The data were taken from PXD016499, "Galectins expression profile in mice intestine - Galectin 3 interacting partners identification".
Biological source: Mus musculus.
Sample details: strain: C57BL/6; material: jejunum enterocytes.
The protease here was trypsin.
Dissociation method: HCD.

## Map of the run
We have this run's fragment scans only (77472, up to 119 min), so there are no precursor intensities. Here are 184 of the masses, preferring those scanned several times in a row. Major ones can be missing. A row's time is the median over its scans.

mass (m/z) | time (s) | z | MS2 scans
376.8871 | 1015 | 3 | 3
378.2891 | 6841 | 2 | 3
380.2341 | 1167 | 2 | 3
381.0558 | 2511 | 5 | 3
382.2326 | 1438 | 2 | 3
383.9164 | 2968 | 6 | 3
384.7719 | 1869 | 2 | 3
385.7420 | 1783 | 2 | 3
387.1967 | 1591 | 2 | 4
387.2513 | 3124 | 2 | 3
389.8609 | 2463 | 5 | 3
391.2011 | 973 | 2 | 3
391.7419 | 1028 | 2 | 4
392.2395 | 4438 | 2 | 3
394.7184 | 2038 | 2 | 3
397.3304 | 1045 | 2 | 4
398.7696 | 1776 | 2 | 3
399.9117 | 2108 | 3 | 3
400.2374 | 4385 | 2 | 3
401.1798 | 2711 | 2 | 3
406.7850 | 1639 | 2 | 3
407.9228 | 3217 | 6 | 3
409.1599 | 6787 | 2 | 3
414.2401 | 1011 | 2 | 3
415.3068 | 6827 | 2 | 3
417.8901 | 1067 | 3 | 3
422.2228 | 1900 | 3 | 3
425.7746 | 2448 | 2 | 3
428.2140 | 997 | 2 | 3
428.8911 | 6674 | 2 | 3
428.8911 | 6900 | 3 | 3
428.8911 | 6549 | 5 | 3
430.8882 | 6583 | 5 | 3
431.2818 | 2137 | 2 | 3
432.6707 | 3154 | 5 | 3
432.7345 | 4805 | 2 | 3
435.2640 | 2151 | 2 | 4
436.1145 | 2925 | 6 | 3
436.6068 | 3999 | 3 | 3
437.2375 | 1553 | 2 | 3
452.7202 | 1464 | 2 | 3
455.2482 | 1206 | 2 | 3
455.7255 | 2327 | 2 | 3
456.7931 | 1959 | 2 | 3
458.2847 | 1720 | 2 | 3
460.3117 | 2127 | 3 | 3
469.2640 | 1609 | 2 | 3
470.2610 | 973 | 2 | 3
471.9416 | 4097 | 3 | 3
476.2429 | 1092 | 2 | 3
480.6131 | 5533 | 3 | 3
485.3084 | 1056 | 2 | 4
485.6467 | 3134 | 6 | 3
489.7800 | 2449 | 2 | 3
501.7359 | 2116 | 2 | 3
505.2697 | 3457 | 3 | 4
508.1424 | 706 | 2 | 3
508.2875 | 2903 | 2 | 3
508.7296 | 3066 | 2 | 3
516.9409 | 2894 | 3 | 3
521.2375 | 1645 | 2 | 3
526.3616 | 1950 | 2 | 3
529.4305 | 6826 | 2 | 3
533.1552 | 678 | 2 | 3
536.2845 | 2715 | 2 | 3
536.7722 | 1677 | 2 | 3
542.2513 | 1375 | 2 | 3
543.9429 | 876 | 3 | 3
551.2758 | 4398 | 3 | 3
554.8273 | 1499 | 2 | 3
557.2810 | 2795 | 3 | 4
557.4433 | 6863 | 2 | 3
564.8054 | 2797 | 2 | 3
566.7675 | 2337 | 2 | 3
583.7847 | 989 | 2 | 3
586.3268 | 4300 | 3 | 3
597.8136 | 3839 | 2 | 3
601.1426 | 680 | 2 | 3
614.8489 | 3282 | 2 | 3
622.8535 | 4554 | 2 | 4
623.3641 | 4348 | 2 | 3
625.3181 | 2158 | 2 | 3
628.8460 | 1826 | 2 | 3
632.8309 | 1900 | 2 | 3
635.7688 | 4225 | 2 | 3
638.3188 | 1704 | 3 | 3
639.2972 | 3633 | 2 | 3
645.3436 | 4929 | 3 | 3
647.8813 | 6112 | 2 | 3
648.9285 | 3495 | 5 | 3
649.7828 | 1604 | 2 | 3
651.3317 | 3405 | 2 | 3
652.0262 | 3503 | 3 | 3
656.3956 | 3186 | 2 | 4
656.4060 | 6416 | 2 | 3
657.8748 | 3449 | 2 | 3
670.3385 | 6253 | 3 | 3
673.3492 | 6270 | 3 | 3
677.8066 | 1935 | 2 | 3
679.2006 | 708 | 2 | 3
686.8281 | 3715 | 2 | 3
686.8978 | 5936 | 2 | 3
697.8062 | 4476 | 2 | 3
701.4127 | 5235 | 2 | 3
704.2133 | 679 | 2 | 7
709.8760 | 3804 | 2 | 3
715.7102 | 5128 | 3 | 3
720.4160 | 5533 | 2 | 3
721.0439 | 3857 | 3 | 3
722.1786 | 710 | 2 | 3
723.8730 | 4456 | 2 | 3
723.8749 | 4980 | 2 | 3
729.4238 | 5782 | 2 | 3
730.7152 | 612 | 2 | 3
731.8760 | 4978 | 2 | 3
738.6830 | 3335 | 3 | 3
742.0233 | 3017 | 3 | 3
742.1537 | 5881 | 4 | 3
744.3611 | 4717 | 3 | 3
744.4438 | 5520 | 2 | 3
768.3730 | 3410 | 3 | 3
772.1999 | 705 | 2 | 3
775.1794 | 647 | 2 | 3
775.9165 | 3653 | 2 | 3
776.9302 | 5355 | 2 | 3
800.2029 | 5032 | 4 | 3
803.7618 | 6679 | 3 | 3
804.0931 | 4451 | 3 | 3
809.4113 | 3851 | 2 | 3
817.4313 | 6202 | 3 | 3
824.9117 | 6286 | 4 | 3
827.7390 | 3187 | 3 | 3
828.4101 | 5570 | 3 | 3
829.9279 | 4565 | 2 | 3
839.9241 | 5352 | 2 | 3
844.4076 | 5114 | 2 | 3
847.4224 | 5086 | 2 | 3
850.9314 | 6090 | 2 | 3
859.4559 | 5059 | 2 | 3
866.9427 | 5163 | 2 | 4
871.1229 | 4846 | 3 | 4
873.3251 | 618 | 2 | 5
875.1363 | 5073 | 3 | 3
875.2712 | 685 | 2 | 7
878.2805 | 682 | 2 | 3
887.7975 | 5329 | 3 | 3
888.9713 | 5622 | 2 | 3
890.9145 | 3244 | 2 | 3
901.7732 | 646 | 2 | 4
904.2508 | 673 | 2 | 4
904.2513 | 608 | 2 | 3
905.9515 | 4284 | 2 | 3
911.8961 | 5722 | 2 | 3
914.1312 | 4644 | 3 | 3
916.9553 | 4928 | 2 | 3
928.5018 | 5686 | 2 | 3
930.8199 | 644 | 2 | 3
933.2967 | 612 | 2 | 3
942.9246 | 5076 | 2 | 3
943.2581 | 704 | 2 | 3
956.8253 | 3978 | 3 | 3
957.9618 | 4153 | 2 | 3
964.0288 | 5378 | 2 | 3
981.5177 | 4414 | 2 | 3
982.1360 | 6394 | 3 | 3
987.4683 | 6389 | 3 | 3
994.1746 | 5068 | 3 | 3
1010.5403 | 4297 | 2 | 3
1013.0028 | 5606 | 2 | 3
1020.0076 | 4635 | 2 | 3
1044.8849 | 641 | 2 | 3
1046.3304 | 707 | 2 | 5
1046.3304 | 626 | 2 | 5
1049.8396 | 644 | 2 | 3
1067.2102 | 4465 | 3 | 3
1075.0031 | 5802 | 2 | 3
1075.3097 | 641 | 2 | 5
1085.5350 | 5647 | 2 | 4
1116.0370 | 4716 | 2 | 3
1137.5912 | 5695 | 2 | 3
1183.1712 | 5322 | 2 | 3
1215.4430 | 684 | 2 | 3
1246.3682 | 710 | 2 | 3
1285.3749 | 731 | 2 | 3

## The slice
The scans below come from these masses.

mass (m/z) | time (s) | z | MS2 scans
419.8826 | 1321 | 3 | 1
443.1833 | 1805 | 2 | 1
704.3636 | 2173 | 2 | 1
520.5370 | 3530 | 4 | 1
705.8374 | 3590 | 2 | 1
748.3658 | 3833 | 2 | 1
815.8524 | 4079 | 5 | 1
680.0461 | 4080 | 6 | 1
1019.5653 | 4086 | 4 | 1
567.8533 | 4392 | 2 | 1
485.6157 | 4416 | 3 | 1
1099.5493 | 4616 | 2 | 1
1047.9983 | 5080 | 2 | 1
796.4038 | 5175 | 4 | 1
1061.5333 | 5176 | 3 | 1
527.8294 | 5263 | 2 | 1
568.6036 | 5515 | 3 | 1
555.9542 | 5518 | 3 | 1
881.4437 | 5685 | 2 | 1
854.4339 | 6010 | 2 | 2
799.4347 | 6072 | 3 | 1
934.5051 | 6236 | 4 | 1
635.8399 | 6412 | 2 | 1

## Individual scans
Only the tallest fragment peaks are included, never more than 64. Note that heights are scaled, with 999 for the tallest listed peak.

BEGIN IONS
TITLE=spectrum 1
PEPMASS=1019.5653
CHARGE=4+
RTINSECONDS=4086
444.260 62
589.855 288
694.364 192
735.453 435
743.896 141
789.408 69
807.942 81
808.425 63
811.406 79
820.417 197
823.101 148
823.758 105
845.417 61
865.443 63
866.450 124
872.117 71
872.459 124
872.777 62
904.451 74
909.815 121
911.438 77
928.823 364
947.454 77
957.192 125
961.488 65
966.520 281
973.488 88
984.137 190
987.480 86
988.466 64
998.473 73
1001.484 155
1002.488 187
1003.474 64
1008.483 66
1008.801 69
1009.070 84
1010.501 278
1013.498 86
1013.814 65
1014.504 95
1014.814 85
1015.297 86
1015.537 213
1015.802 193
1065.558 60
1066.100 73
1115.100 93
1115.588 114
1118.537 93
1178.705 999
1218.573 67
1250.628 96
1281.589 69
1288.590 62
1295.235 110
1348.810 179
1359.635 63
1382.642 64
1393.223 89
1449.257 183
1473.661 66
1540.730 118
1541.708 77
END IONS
Annotation:
ion	m/z
y7	735.453
y11	1178.705
y11^2	589.855
y13 +GI	1348.810
y24^2	1295.235
b13^2	694.364
b14^2 +V	743.896
b15^2 +K	807.942
b18^2 +DTD	973.488
b20^2 +IA	1065.558
b21^2 +V	1115.100
b22^3 +H	789.408
b23^3 +T	823.101
b24^3 +F	872.117
b25^3 +L	909.815
b26^3 +G	928.823
b27^2 +I	1449.257
b27^3	966.520
p-NH3^4	1015.297
PFAK internal	444.260
b24^3 13C	872.459
Putative IDs:
1. NTHTGQVRGSLVHVKDTDIAVHTFLGIPFAKPPVGPLR (90%)

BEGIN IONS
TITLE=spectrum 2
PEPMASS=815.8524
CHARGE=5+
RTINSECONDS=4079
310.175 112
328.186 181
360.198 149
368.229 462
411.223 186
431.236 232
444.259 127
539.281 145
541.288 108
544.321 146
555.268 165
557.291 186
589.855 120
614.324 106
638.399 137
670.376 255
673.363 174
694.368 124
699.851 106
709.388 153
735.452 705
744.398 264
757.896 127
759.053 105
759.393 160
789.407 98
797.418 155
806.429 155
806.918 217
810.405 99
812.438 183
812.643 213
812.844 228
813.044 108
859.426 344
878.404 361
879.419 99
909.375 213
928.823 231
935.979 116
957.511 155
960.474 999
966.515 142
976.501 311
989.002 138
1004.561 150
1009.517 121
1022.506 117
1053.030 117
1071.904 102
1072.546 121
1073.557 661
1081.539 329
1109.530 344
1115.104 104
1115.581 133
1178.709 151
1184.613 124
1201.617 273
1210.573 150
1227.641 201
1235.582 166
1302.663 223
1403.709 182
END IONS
The same neutral mass as scan 1, in a different charge state and at about the same time. The peaks in common include scan 1's b13^2, b21^2, b22^3, b26^3, b27^3, y7, y11 and y11^2.
Annotation:
ion	m/z
y6	638.399
y7 +P	735.452
y7^2	368.229
y11	1178.709
y11^2	589.855
b13^2	694.368
b21^2	1115.104
b22^3 +H	789.407
b26^3	928.823
b27^3 +I	966.515
p-NH3^5	812.438
p-NH3^5 13C	812.643
p-NH3^5 13C2	812.844
p-NH3^5 13C3	813.044
Putative IDs:
1. NTHTGQVRGSLVHVKDTDIAVHTFLGIPFAKPPVGPLR (60%)

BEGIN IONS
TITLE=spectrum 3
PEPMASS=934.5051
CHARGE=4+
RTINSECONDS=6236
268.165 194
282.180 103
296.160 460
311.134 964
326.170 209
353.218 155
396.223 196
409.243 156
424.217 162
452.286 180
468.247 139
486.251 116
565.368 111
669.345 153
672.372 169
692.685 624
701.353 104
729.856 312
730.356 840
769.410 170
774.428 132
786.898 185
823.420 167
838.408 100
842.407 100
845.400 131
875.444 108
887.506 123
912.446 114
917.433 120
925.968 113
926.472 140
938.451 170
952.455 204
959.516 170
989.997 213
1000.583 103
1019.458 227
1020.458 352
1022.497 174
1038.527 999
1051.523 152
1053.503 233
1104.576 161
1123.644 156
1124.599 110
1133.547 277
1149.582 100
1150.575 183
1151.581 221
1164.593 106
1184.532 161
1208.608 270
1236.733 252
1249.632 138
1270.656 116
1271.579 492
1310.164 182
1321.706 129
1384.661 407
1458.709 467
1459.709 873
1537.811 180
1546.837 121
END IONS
Annotation:
ion	m/z
y7	701.353
y8 +H	838.408
y9 +N	952.455
y10 +V	1051.523
y11 +L	1164.593
y14 +PLY	1537.811
y14^2	769.410
y18^2	989.997
y19^2 +P	1038.527
y19^3	692.685
y24^2	1310.164
y31^3	1104.576
b3 +[-17.0265]-QAQ	311.134
b4 +I	424.217
b15	1546.837
y16-H2O^2	875.444
a4	396.223
PLA internal	282.180
DIP internal	326.170
PLAA internal	353.218
QIPL internal	452.286
PLAAVI internal	565.368
Putative IDs:
1. [-17.0265]-QAQIPLAAVIKPFADIPPNETPLYLVNHGESGPVR (90%)

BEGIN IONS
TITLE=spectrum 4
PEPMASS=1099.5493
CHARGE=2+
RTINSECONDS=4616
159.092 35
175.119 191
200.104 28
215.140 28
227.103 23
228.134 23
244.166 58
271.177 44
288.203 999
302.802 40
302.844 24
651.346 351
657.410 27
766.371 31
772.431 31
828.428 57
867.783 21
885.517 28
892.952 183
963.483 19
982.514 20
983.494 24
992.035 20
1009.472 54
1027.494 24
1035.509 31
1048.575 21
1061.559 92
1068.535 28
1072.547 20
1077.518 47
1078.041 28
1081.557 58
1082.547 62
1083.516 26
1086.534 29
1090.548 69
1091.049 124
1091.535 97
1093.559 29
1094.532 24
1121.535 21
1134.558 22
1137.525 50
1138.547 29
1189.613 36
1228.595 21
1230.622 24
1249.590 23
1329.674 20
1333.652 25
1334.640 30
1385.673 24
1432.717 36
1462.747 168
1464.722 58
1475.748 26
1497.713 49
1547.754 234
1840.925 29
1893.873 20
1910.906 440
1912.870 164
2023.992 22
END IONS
Annotation:
ion	m/z
y1 +R	175.119
y2 +I	288.203
y5 +TFD	651.346
y6 +D	766.371
y9 +PVV	1061.559
y10 +Q	1189.613
y13^2 +YFR	828.428
y14^2 +E	892.952
y17^2 +AVD	1035.509
b3 +GAA	200.104
b9	1009.472
b10 +Q	1137.525
b12 +PV	1333.652
b13 +V	1432.717
b14 +D	1547.754
b17 +TFD	1910.906
b18 +I	2023.992
y2-NH3	271.177
y12-NH3	1475.748
b17-NH3	1893.873
p-H2O^2	1090.548
p-NH3^2	1091.049
Putative IDs:
1. GAAVDEYFRQPVVDTFDIR (99%)

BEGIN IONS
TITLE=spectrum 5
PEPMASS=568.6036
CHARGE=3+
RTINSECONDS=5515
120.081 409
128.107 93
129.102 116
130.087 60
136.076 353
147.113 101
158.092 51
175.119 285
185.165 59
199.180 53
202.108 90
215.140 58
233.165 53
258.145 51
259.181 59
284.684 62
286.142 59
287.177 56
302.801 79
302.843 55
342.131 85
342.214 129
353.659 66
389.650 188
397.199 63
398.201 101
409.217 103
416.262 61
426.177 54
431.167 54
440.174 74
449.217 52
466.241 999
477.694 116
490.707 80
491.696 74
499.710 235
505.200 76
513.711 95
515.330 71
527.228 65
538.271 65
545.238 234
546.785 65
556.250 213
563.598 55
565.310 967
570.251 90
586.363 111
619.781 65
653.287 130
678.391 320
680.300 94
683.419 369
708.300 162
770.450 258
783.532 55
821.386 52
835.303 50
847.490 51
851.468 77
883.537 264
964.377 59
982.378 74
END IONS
Annotation:
ion	m/z
y1 +R	175.119
y3 +YA	409.217
y4 +G	466.241
y5 +V	565.310
y6 +I	678.391
y11^2	653.287
b3 +DGL	286.142
y1-NH3	158.092
y4-NH3	449.217
a3	258.145
immonium F	120.081
immonium Y	136.076
Putative IDs:
1. DGLLPEDTFIVGYAR with a calcium ion in place of two protons (+37.947 Da); the site is not settled (90%)

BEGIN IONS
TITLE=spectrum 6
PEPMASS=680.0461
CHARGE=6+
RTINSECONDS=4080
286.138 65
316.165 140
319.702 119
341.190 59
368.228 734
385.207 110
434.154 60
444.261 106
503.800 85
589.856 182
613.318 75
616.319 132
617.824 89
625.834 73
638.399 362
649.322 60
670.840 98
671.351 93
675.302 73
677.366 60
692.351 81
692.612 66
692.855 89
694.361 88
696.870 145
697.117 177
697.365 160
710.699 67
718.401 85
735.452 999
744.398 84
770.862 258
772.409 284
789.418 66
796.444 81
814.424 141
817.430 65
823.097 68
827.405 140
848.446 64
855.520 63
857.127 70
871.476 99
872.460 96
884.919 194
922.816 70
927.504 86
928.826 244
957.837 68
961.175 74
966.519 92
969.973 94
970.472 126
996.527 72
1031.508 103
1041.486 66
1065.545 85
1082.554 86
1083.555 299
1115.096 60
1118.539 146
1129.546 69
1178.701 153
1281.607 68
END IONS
The same neutral mass as scan 1, in a different charge state and at about the same time. Shared peaks include scan 1's b21^2, b22^3, b23^3, b26^3, b27^3, y7, y11 and y11^2.
Annotation:
ion	m/z
y6	638.399
y6^2	319.702
y7 +P	735.452
y7^2	368.228
y11	1178.701
y11^2	589.856
y16^2	855.520
b12^2	625.834
b13^2 +H	694.361
b18^3	649.322
b20^2 +IA	1065.545
b20^3	710.699
b21^2 +V	1115.096
b22^3 +H	789.418
b23^3 +T	823.097
b26^3 +FLG	928.826
b27^3 +I	966.519
PFA internal	316.165
PFAK internal	444.261
Putative IDs:
1. NTHTGQVRGSLVHVKDTDIAVHTFLGIPFAKPPVGPLR (90%)

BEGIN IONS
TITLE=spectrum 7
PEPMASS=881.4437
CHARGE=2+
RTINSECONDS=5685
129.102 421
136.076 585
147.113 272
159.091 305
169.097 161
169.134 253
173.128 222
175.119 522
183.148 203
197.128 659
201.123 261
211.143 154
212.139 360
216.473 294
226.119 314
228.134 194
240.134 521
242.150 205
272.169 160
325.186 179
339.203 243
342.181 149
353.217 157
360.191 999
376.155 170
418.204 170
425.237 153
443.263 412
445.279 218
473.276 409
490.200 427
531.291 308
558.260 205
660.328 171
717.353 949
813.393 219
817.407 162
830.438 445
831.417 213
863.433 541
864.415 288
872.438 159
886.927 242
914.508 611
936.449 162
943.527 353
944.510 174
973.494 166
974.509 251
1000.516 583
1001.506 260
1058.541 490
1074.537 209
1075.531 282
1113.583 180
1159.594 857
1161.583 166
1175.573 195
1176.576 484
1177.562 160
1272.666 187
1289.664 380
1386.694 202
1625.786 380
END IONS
Annotation:
ion	m/z
y3 +QRD	418.204
y4 +L	531.291
y5 +E	660.328
y6 +G	717.353
y7 +L	830.438
y8 +L	943.527
y9 +D	1058.541
y10 +T	1159.594
y11 +L	1272.666
b3 +IDM[+15.9949]	376.155
b4 +N	490.200
a2	201.123
p-H2O^2	872.438
Putative IDs:
1. IDM[+15.9949]NLTDLLGELQRD (90%)

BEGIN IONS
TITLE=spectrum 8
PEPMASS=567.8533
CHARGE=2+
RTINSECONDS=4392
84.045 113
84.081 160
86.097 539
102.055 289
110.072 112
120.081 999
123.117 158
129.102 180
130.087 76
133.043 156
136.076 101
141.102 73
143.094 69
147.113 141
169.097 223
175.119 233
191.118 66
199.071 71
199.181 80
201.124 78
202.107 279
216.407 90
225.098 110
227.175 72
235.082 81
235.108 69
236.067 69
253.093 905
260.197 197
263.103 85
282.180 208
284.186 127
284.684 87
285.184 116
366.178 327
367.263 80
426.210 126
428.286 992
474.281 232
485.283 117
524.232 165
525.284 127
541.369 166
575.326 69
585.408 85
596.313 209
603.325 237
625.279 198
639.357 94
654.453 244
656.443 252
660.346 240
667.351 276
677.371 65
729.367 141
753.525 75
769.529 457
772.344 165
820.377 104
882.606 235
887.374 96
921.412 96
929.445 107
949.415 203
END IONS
Annotation:
ion	m/z
y1 +R	175.119
y5	585.408
y6 +A	656.443
y7 +L	769.529
y8 +I	882.606
b2 +DH	253.093
b3 +I	366.178
b2-H2O	235.082
a2	225.098
immonium L/I	86.097
immonium H	110.072
Putative IDs:
1. DHILAILALR (99%)
Another precursor seems to contribute: RFGLEGC[+57.0215]EVLIPALK [z=3] - y1 147.113, y2 260.197, y4 428.286, b4 474.281, y5 541.369, b5 603.325, y6 654.453, b6 660.346, y7 753.525, b7 820.377, b8 949.415

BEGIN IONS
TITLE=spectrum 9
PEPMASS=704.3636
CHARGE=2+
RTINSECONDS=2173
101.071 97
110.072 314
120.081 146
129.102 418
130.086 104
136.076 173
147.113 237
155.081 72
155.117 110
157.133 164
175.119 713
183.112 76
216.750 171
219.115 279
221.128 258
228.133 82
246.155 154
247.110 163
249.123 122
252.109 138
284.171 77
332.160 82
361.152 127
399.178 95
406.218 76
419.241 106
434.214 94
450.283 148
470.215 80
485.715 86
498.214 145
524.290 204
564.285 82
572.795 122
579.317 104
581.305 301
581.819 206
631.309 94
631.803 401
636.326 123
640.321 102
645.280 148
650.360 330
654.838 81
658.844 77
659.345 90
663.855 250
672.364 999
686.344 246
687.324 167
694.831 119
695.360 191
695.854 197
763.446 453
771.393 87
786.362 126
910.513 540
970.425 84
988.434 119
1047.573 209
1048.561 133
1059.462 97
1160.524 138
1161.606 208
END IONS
Annotation:
ion	m/z
y1 +R	175.119
y3 +FK	450.283
y5 +AE	650.360
y6 +I	763.446
y7 +F	910.513
y8 +H	1047.573
y8^2	524.290
y9 +N	1161.606
y9^2	581.305
b2 +M[+15.9949]V	247.110
b3 +N	361.152
b4 +H	498.214
b5 +F	645.280
y9-NH3^2	572.795
b2-CH4SO	183.112
b4-CH4SO	434.214
a2	219.115
a4	470.215
p-CH4SO^2	672.364
p-H2O^2	695.360
p-NH3^2	695.854
NH internal	252.109
NHF internal	399.178
immonium H	110.072
immonium F	120.081
Putative IDs:
1. M[+15.9949]VNHFIAEFKR (99%)

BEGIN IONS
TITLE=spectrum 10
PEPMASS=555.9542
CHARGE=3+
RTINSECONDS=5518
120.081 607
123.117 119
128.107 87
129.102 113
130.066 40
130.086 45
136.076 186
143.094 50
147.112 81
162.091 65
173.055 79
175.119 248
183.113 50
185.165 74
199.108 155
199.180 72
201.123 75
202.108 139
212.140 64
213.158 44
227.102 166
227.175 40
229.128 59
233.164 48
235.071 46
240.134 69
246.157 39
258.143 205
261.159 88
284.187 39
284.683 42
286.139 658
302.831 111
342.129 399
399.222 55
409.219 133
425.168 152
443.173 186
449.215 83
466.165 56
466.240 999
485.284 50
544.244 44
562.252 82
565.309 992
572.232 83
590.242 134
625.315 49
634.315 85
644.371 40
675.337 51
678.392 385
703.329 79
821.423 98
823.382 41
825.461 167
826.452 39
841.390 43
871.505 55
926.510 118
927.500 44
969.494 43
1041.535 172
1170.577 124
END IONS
Compared with scan 5, this peptide measures about 37.95 Da lighter. Recurring here: scan 5's b3, y1, y3, y4, y5 and y6. Moved by the same mass, divided by the ion's charge: scan 5's y11^2 to 634.315.
Annotation:
ion	m/z
y1 +R	175.119
y2 +A	246.157
y3 +Y	409.219
y4 +G	466.240
y5 +V	565.309
y6 +I	678.392
y7 +F	825.461
y8 +T	926.510
y9 +D	1041.535
y10 +E	1170.577
y11^2 +P	634.315
b2 +DG	173.055
b3 +L	286.139
b4 +L	399.222
b6 +PE	625.315
b8 +DT	841.390
y2-NH3	229.128
y4-NH3	449.215
b8-H2O	823.382
a3	258.143
IV-CO internal	185.165
PE-CO internal	199.108
LL-CO internal	199.180
IV internal	213.158
PE internal	227.102
LL internal	227.175
FI-CO internal	233.164
FI internal	261.159
PED internal	342.129
PEDT internal	443.173
PEDTF internal	590.242
PEDTFI internal	703.329
immonium F	120.081
immonium Y	136.076
Putative IDs:
1. DGLLPEDTFIVGYAR (99%)

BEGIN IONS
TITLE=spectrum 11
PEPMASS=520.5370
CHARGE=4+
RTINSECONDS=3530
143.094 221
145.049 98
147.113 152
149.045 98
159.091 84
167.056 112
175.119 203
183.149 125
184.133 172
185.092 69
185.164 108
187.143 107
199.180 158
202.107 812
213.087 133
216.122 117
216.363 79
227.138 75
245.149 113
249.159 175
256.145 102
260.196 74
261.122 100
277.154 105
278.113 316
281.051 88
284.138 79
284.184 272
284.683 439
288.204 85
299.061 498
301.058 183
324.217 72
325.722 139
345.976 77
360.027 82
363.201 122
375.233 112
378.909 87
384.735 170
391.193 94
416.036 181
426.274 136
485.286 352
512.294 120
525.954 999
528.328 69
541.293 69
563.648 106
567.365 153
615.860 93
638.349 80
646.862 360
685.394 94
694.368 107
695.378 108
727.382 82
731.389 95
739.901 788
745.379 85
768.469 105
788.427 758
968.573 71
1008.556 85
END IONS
Annotation:
ion	m/z
y1 +R	175.119
y3 +LS	375.233
y4 +H	512.294
y6 +NT	727.382
y9 +PAL	1008.556
y11^2 +QR	646.862
y12^2 +W	739.901
y13^2 +P	788.427
y13^3	525.954
y14^3 +L	563.648
b3 +GGY	278.113
b4 +I	391.193
y11-NH3^2	638.349
y12-NH3^2	731.389
a4	363.201
immonium W	159.091
Putative IDs:
1. GGYILPWQRPALNTHLSR (99%)

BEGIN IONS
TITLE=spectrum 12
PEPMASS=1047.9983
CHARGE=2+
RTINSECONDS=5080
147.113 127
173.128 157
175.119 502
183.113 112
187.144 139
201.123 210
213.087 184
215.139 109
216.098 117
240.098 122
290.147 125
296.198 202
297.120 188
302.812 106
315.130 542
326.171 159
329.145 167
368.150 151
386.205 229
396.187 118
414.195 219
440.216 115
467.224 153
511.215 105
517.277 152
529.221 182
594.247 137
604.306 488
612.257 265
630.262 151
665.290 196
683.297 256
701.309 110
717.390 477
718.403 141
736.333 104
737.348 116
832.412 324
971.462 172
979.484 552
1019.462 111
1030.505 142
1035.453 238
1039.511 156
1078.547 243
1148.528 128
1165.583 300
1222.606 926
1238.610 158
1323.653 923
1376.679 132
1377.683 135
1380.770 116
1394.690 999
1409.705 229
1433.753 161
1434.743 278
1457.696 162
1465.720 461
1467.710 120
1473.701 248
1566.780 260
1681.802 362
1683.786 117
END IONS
Annotation:
ion	m/z
y1 +R	175.119
y2 +D	290.147
y4 +NL	517.277
y5 +S	604.306
y6 +I	717.390
y7 +D	832.412
y8 +F	979.484
y9 +V	1078.547
y10 +S	1165.583
y11 +G	1222.606
y12 +T	1323.653
y13 +A	1394.690
y14 +A	1465.720
y15 +T	1566.780
y16 +D	1681.802
b4	315.130
b5 +V	414.195
b6 +D	529.221
b8 +TA	701.309
y3-NH3	386.205
y13-H2O	1376.679
b3-H2O	240.098
b4-H2O	297.120
b5-H2O	396.187
b6-H2O	511.215
b7-H2O	612.257
b8-H2O	683.297
b16-H2O	1473.701
IS-CO internal	173.128
IS-H2O internal	183.113
IS internal	201.123
TGG internal	216.098
GGVD internal	329.145
y13-H2O 13C	1377.683
Putative IDs:
1. [+42.0106]-GTGGVDTAATGSVFDISNLDR (50%)

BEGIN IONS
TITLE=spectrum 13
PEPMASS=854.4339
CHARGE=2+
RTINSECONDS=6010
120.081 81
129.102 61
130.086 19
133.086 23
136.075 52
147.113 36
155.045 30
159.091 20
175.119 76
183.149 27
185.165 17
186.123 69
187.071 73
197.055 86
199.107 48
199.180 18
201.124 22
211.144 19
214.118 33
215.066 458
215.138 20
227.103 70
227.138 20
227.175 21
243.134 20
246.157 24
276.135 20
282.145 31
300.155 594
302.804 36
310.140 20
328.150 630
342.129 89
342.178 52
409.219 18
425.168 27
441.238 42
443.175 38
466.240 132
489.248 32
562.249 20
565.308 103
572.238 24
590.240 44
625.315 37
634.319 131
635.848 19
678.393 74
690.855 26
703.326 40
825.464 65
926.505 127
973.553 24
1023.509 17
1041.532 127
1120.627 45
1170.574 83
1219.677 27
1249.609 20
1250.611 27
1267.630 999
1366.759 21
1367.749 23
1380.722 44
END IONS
Relative to scan 10, this peptide measures about 42.01 Da heavier. The peaks in common include scan 10's y4, y5, y6, y7, y8, y9, y10 and y11^2. Shifted by that mass: scan 10's b2 to 215.066, b3 to 328.150, b4 to 441.238.
Annotation:
ion	m/z
y1 +R	175.119
y2 +A	246.157
y3 +Y	409.219
y4 +G	466.240
y5 +V	565.308
y6 +I	678.393
y7 +F	825.464
y8 +T	926.505
y9 +D	1041.532
y10 +E	1170.574
y11 +P	1267.630
y11^2	634.319
y12 +L	1380.722
y12^2	690.855
b2 +[+42.0106]-DG	215.066
b3 +L	328.150
b4 +L	441.238
y11-H2O	1249.609
y11-NH3	1250.611
y11-H2O^2	625.315
b2-H2O	197.055
b3-H2O	310.140
a2	187.071
a3	300.155
LP-CO internal	183.149
PE-CO internal	199.107
LL-CO internal	199.180
LP internal	211.144
PE internal	227.103
LL internal	227.175
PED internal	342.129
PEDT internal	443.175
PEDTF internal	590.240
PEDTFI internal	703.326
immonium F	120.081
immonium Y	136.075
Putative IDs:
1. [+42.0106]-DGLLPEDTFIVGYAR (80%)

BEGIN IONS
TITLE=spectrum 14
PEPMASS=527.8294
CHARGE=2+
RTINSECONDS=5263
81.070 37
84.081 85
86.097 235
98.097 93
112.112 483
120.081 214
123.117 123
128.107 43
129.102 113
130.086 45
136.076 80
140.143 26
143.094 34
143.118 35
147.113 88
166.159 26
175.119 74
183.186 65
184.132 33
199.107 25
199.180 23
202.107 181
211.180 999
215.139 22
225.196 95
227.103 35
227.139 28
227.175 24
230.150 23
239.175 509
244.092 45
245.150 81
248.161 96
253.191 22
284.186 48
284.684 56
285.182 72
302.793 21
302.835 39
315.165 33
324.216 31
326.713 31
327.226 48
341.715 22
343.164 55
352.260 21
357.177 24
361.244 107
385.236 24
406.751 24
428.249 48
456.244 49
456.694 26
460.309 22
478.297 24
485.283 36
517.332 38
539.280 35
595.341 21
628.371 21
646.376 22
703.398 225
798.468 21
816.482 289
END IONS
Annotation:
ion	m/z
y1 +K	147.113
y2 +T	248.161
y3 +L	361.244
y4 +V	460.309
y5 +G	517.332
y6 +E	646.376
y7 +G	703.398
y8 +I	816.482
b2 +[+26.0157]-VL	239.175
b3 +I	352.260
b6 +GEG	595.341
y1-H2O	129.102
y1-NH3	130.086
y2-H2O	230.150
y6-H2O	628.371
y8-H2O	798.468
a1	98.097
a2	211.180
LI-CO internal	199.180
LT internal	215.139
LI internal	227.175
GEG internal	244.092
GEGV internal	343.164
IGEG internal	357.177
immonium K-NH3	84.081
immonium L/I	86.097
Putative IDs:
1. [+26.0157]-VLIGEGVLTK (40%)
2. [+26.0157]-VLLGEGVLTK (40%)

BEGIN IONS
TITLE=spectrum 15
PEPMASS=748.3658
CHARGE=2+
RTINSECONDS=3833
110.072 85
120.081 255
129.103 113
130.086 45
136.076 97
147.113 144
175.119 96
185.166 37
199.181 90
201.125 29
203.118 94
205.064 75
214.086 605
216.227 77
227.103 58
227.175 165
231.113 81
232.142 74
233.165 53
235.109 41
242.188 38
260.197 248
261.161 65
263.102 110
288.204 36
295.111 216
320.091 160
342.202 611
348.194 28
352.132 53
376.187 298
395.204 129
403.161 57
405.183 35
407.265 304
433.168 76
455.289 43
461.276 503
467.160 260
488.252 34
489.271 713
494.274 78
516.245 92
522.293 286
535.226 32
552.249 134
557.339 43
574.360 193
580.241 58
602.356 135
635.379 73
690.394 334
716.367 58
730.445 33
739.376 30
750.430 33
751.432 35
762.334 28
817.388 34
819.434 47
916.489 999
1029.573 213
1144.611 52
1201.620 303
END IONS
Annotation:
ion	m/z
y1 +R	175.119
y2 +G	232.142
y3 +Y	395.204
y4 +V	494.274
y6 +PV	690.394
y7 +E	819.434
y8 +P	916.489
y9 +L	1029.573
y11 +GD	1201.620
b2 +FM[+15.9949]	295.111
b3 +G	352.132
b4 +D	467.160
b5 +L	580.241
b2-CH4SO	231.113
b4-CH4SO	403.161
b5-CH4SO	516.245
a5	552.249
p-CH4SO^2	716.367
M[+15.9949]GD internal	320.091
PEPVV internal	522.293
immonium F	120.081
immonium Y	136.076
Putative IDs:
1. FM[+15.9949]GDLPEPVVYGR (99%)

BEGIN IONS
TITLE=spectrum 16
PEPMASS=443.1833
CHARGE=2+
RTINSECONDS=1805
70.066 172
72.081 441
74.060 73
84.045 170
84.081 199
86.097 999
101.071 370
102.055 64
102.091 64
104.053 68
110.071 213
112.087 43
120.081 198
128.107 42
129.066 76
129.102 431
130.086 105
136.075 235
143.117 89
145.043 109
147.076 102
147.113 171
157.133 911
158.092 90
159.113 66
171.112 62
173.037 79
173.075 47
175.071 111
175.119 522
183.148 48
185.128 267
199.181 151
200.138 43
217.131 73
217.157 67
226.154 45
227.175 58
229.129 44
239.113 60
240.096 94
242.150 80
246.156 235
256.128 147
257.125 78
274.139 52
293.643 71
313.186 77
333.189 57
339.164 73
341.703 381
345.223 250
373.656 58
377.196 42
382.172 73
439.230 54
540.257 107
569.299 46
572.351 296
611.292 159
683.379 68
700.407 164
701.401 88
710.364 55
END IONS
Annotation: no ion series assigned
Putative IDs: unidentified

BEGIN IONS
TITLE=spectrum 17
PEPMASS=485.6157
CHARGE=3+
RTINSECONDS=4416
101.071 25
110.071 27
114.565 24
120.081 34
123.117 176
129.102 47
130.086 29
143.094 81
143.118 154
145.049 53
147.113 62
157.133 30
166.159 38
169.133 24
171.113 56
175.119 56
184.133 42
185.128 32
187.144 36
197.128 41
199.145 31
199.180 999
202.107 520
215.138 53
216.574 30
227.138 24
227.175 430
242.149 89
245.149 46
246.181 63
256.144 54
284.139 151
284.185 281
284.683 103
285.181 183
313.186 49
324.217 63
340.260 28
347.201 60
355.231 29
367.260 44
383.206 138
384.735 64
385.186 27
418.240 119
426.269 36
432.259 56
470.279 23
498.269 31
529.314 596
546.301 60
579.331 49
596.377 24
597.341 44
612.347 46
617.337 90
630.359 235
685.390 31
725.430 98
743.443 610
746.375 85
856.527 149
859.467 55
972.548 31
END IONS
Annotation:
ion	m/z
y1 +R	175.119
y3 +AT	347.201
y4 +A	418.240
y5 +Q	546.301
y6 +A	617.337
y7 +E	746.375
y8 +L	859.467
y9 +L	972.548
b2 +GI	171.113
b3 +A	242.149
b4 +L	355.231
b6 +QL	596.377
a2	143.118
immonium Q	101.071
Putative IDs:
1. GIALQLLEAQAATR (90%)
Another precursor seems to contribute: LLLTPWVK [z=2] - y1 147.113, b2 227.175, y2 246.181, b3 340.260, y3 432.259, y4 529.314, y5 630.359, y6 743.443, y7 856.527

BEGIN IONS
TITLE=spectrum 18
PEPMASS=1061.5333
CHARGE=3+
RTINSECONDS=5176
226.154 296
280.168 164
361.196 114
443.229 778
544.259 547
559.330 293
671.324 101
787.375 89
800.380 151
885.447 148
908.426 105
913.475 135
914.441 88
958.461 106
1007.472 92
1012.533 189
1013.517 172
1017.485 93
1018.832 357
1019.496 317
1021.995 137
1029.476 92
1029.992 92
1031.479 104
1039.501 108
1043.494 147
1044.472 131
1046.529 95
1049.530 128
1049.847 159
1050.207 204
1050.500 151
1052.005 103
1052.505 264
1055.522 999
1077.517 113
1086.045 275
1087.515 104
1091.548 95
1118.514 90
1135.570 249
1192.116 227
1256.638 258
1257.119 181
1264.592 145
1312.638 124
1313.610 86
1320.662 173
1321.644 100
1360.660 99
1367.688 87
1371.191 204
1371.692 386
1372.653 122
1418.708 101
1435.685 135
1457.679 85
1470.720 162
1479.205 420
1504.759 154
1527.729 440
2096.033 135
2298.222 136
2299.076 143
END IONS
Annotation:
ion	m/z
y4	559.330
y4^2	280.168
y7 +NPD	885.447
y7^2	443.229
y9 +SD	1087.515
y9^2	544.259
y18^2	1021.995
y19^2 +Q	1086.045
y20^2 +V	1135.570
y21^2 +L	1192.116
y22^2 +E	1256.638
y23^2 +Q	1320.662
y24^2 +T	1371.191
y25^2 +E	1435.685
y26^2 +S	1479.205
y27^2 +P	1527.729
y27^3	1018.832
b2 +KP	226.154
b6	671.324
b7 +E	800.380
b8 +L	913.475
b9 +V	1012.533
b24^2	1312.638
b27^2 +LRD	1504.759
y19-NH3^2	1077.517
y26-NH3^2	1470.720
b25-NH3^2	1360.660
p-H2O^3	1055.522
y24^2 13C	1371.692
Putative IDs:
1. KPSETQELVQQVLSLATQDSDNPDLRDR (99%)

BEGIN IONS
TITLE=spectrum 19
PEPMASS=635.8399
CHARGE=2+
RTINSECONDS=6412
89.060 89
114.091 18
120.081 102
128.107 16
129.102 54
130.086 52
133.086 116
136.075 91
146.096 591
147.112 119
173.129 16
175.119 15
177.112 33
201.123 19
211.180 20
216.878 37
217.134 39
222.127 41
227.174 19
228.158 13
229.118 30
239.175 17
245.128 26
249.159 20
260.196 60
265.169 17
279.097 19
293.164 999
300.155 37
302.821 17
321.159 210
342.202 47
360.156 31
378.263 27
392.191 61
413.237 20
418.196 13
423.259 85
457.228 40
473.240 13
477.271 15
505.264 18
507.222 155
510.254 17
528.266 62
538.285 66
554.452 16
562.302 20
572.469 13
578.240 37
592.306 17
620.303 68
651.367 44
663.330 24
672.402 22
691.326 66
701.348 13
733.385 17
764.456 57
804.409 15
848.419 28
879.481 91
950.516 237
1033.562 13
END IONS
Annotation:
ion	m/z
y1 +K	147.112
y2 +I	260.196
y3 +Y	423.259
y4 +D	538.285
y5 +L	651.367
y6 +L	764.456
y7 +D	879.481
y8 +A	950.516
b2 +[+26.0157]-FF	321.159
b3 +A	392.191
b4 +D	507.222
b5 +L	620.303
b6 +L	733.385
b7 +D	848.419
y1-H2O	129.102
y1-NH3	130.086
a1	146.096
a2	293.164
DL-CO internal	201.123
LL internal	227.174
DL internal	229.118
DY internal	279.097
ADL internal	300.155
DLL internal	342.202
ADLL internal	413.237
DLLD internal	457.228
LLDY internal	505.264
immonium F	120.081
immonium Y	136.075
Putative IDs:
1. [+26.0157]-FFADLLDYIK (80%)

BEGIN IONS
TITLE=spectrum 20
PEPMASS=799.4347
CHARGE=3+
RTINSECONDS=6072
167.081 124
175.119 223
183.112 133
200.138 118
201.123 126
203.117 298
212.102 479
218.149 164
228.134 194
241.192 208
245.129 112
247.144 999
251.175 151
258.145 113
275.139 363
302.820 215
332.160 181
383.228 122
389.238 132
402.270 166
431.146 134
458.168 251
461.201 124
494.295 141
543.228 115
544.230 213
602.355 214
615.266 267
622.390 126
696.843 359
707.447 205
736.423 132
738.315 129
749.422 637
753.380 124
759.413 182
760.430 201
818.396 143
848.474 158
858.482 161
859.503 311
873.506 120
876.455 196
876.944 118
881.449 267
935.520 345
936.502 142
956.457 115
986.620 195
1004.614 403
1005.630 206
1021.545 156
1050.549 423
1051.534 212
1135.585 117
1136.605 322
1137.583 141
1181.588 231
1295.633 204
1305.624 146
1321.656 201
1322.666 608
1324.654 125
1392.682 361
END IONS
Annotation:
ion	m/z
y2 +AK	218.149
y4 +AI	402.270
y6 +AE	602.355
y7 +F	749.422
y8 +V	848.474
y9 +S	935.520
y10 +D	1050.549
y11 +M	1181.588
y12 +N	1295.633
y13 +P	1392.682
y13^2	696.843
y14^2 +L	753.380
b3 +[+42.0106]-ILN	383.228
b6 +KPV	707.447
b9 +PSL	1004.614
y2-H2O	200.138
y2-NH3	201.123
b2-H2O	251.175
b4-NH3	494.295
b8-H2O	873.506
b9-H2O	986.620
a2	241.192
PNMD internal	458.168
Putative IDs:
1. [+42.0106]-ILNKPVPSLPNMDSVFAEAIAK (85%)

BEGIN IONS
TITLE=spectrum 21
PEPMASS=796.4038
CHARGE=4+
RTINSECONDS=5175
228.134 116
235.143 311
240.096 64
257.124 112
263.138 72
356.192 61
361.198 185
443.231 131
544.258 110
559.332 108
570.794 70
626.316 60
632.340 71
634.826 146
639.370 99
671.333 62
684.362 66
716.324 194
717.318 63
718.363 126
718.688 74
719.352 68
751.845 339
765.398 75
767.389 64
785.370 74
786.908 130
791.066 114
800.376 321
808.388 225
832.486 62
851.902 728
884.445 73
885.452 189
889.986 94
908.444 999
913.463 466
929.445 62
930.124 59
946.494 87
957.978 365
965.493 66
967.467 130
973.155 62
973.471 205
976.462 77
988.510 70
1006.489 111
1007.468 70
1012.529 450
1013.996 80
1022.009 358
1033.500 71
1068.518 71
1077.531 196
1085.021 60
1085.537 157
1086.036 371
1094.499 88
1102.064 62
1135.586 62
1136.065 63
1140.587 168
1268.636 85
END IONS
The same neutral mass as scan 18, in a different charge state and at about the same time. The peaks in common include that scan's b8, b9, y4, y7, y7^2, y9^2, y18^2 and y19^2.
Annotation:
ion	m/z
y4	559.332
y7 +NPD	885.452
y7^2	443.231
y9^2 +SD	544.258
y12^2 +TQD	716.324
y13^2 +A	751.845
y14^2 +L	808.388
y15^2 +S	851.902
y16^2 +L	908.444
y17^2 +V	957.978
y18^2 +Q	1022.009
y19^2 +Q	1086.036
b6	671.333
b7 +E	800.376
b8 +L	913.463
b9 +V	1012.529
b10 +Q	1140.587
b10^2	570.794
b11 +Q	1268.636
b11^2	634.826
b12^2 +V	684.362
y19-NH3^2	1077.531
b5-H2O^2	263.138
b11-NH3^2	626.316
VQ internal	228.134
QQ internal	257.124
VQQ internal	356.192
Putative IDs:
1. KPSETQELVQQVLSLATQDSDNPDLRDR (99%)

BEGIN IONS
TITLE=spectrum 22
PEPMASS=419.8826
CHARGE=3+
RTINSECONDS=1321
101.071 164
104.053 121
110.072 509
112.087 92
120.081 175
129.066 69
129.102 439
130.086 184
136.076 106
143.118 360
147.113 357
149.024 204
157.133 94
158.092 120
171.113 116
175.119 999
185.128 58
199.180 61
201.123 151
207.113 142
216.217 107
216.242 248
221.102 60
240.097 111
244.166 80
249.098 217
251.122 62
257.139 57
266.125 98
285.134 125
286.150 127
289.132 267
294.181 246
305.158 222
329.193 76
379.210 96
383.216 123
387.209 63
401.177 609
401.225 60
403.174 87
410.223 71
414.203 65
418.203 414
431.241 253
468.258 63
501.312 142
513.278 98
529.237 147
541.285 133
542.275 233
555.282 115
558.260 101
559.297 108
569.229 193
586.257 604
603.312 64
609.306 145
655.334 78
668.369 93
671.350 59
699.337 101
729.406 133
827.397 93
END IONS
Annotation:
ion	m/z
y1 +K	147.113
y2 +F	294.181
y3 +H	431.241
y4 +Q	559.297
y6 +GL	729.406
b2 +RE	286.150
b3 +D	401.177
b4 +Q	529.237
b5 +G	586.257
b6 +L	699.337
b7 +Q	827.397
b7^2	414.203
y1-H2O	129.102
y1-NH3	130.086
y4-H2O	541.285
y4-NH3	542.275
b5-NH3	569.229
a5	558.260
a6	671.350
LQH internal	379.210
immonium Q	101.071
immonium H	110.072
immonium R-NH3	112.087
immonium F	120.081
Putative IDs:
1. REDQGLQHFK (99%)

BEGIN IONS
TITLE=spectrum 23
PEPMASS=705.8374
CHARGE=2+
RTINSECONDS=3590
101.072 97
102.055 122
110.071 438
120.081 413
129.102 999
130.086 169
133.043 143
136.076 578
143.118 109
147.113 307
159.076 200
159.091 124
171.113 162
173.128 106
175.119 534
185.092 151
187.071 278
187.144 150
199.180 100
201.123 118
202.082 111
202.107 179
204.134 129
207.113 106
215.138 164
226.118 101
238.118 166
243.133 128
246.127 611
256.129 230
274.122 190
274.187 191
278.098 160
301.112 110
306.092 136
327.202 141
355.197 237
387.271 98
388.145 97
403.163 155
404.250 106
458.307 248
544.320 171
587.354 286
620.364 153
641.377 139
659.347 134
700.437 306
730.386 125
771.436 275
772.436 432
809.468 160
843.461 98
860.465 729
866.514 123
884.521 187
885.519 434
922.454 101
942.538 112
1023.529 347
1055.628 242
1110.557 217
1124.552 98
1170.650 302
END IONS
Annotation:
ion	m/z
y1 +R	175.119
y2 +V	274.187
y3 +I	387.271
y4 +A	458.307
y5 +E	587.354
y6 +L	700.437
y7 +C[+57.0215]	860.465
y8 +Y	1023.529
y9 +S	1110.557
b2 +GE	187.071
b3 +N	301.112
b4 +S	388.145
a2	159.076
C[+57.0215]LE internal	403.163
immonium E	102.055
immonium C(cam)	133.043
immonium Y	136.076
Putative IDs:
1. GENSYC[+57.0215]LEAIVR (99%)

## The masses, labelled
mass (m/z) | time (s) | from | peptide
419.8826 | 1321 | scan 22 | REDQGLQHFK
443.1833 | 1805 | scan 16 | not assigned
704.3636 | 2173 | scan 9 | M[+15.9949]VNHFIAEFKR
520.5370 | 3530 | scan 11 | GGYILPWQRPALNTHLSR
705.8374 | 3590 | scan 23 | GENSYC[+57.0215]LEAIVR
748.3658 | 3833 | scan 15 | FM[+15.9949]GDLPEPVVYGR
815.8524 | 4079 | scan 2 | NTHTGQVRGSLVHVKDTDIAVHTFLGIPFAKPPVGPLR (uncertain)
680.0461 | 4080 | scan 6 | NTHTGQVRGSLVHVKDTDIAVHTFLGIPFAKPPVGPLR
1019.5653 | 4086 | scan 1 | NTHTGQVRGSLVHVKDTDIAVHTFLGIPFAKPPVGPLR
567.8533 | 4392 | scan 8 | DHILAILALR
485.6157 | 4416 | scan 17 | GIALQLLEAQAATR
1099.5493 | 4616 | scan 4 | GAAVDEYFRQPVVDTFDIR
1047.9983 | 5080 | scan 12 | [+42.0106]-GTGGVDTAATGSVFDISNLDR (uncertain)
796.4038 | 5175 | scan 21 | KPSETQELVQQVLSLATQDSDNPDLRDR
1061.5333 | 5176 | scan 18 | KPSETQELVQQVLSLATQDSDNPDLRDR
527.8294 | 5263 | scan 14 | [+26.0157]-VLIGEGVLTK (I or L uncertain)
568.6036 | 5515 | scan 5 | DGLLPEDTFIVGYAR, carrying a calcium ion in place of two protons (+37.947 Da) at an undetermined site
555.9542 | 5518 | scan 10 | DGLLPEDTFIVGYAR
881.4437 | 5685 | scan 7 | IDM[+15.9949]NLTDLLGELQRD
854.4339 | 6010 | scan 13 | [+42.0106]-DGLLPEDTFIVGYAR (uncertain)
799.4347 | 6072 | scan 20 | [+42.0106]-ILNKPVPSLPNMDSVFAEAIAK
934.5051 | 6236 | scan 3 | [-17.0265]-QAQIPLAAVIKPFADIPPNETPLYLVNHGESGPVR
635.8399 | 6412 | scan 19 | [+26.0157]-FFADLLDYIK (uncertain)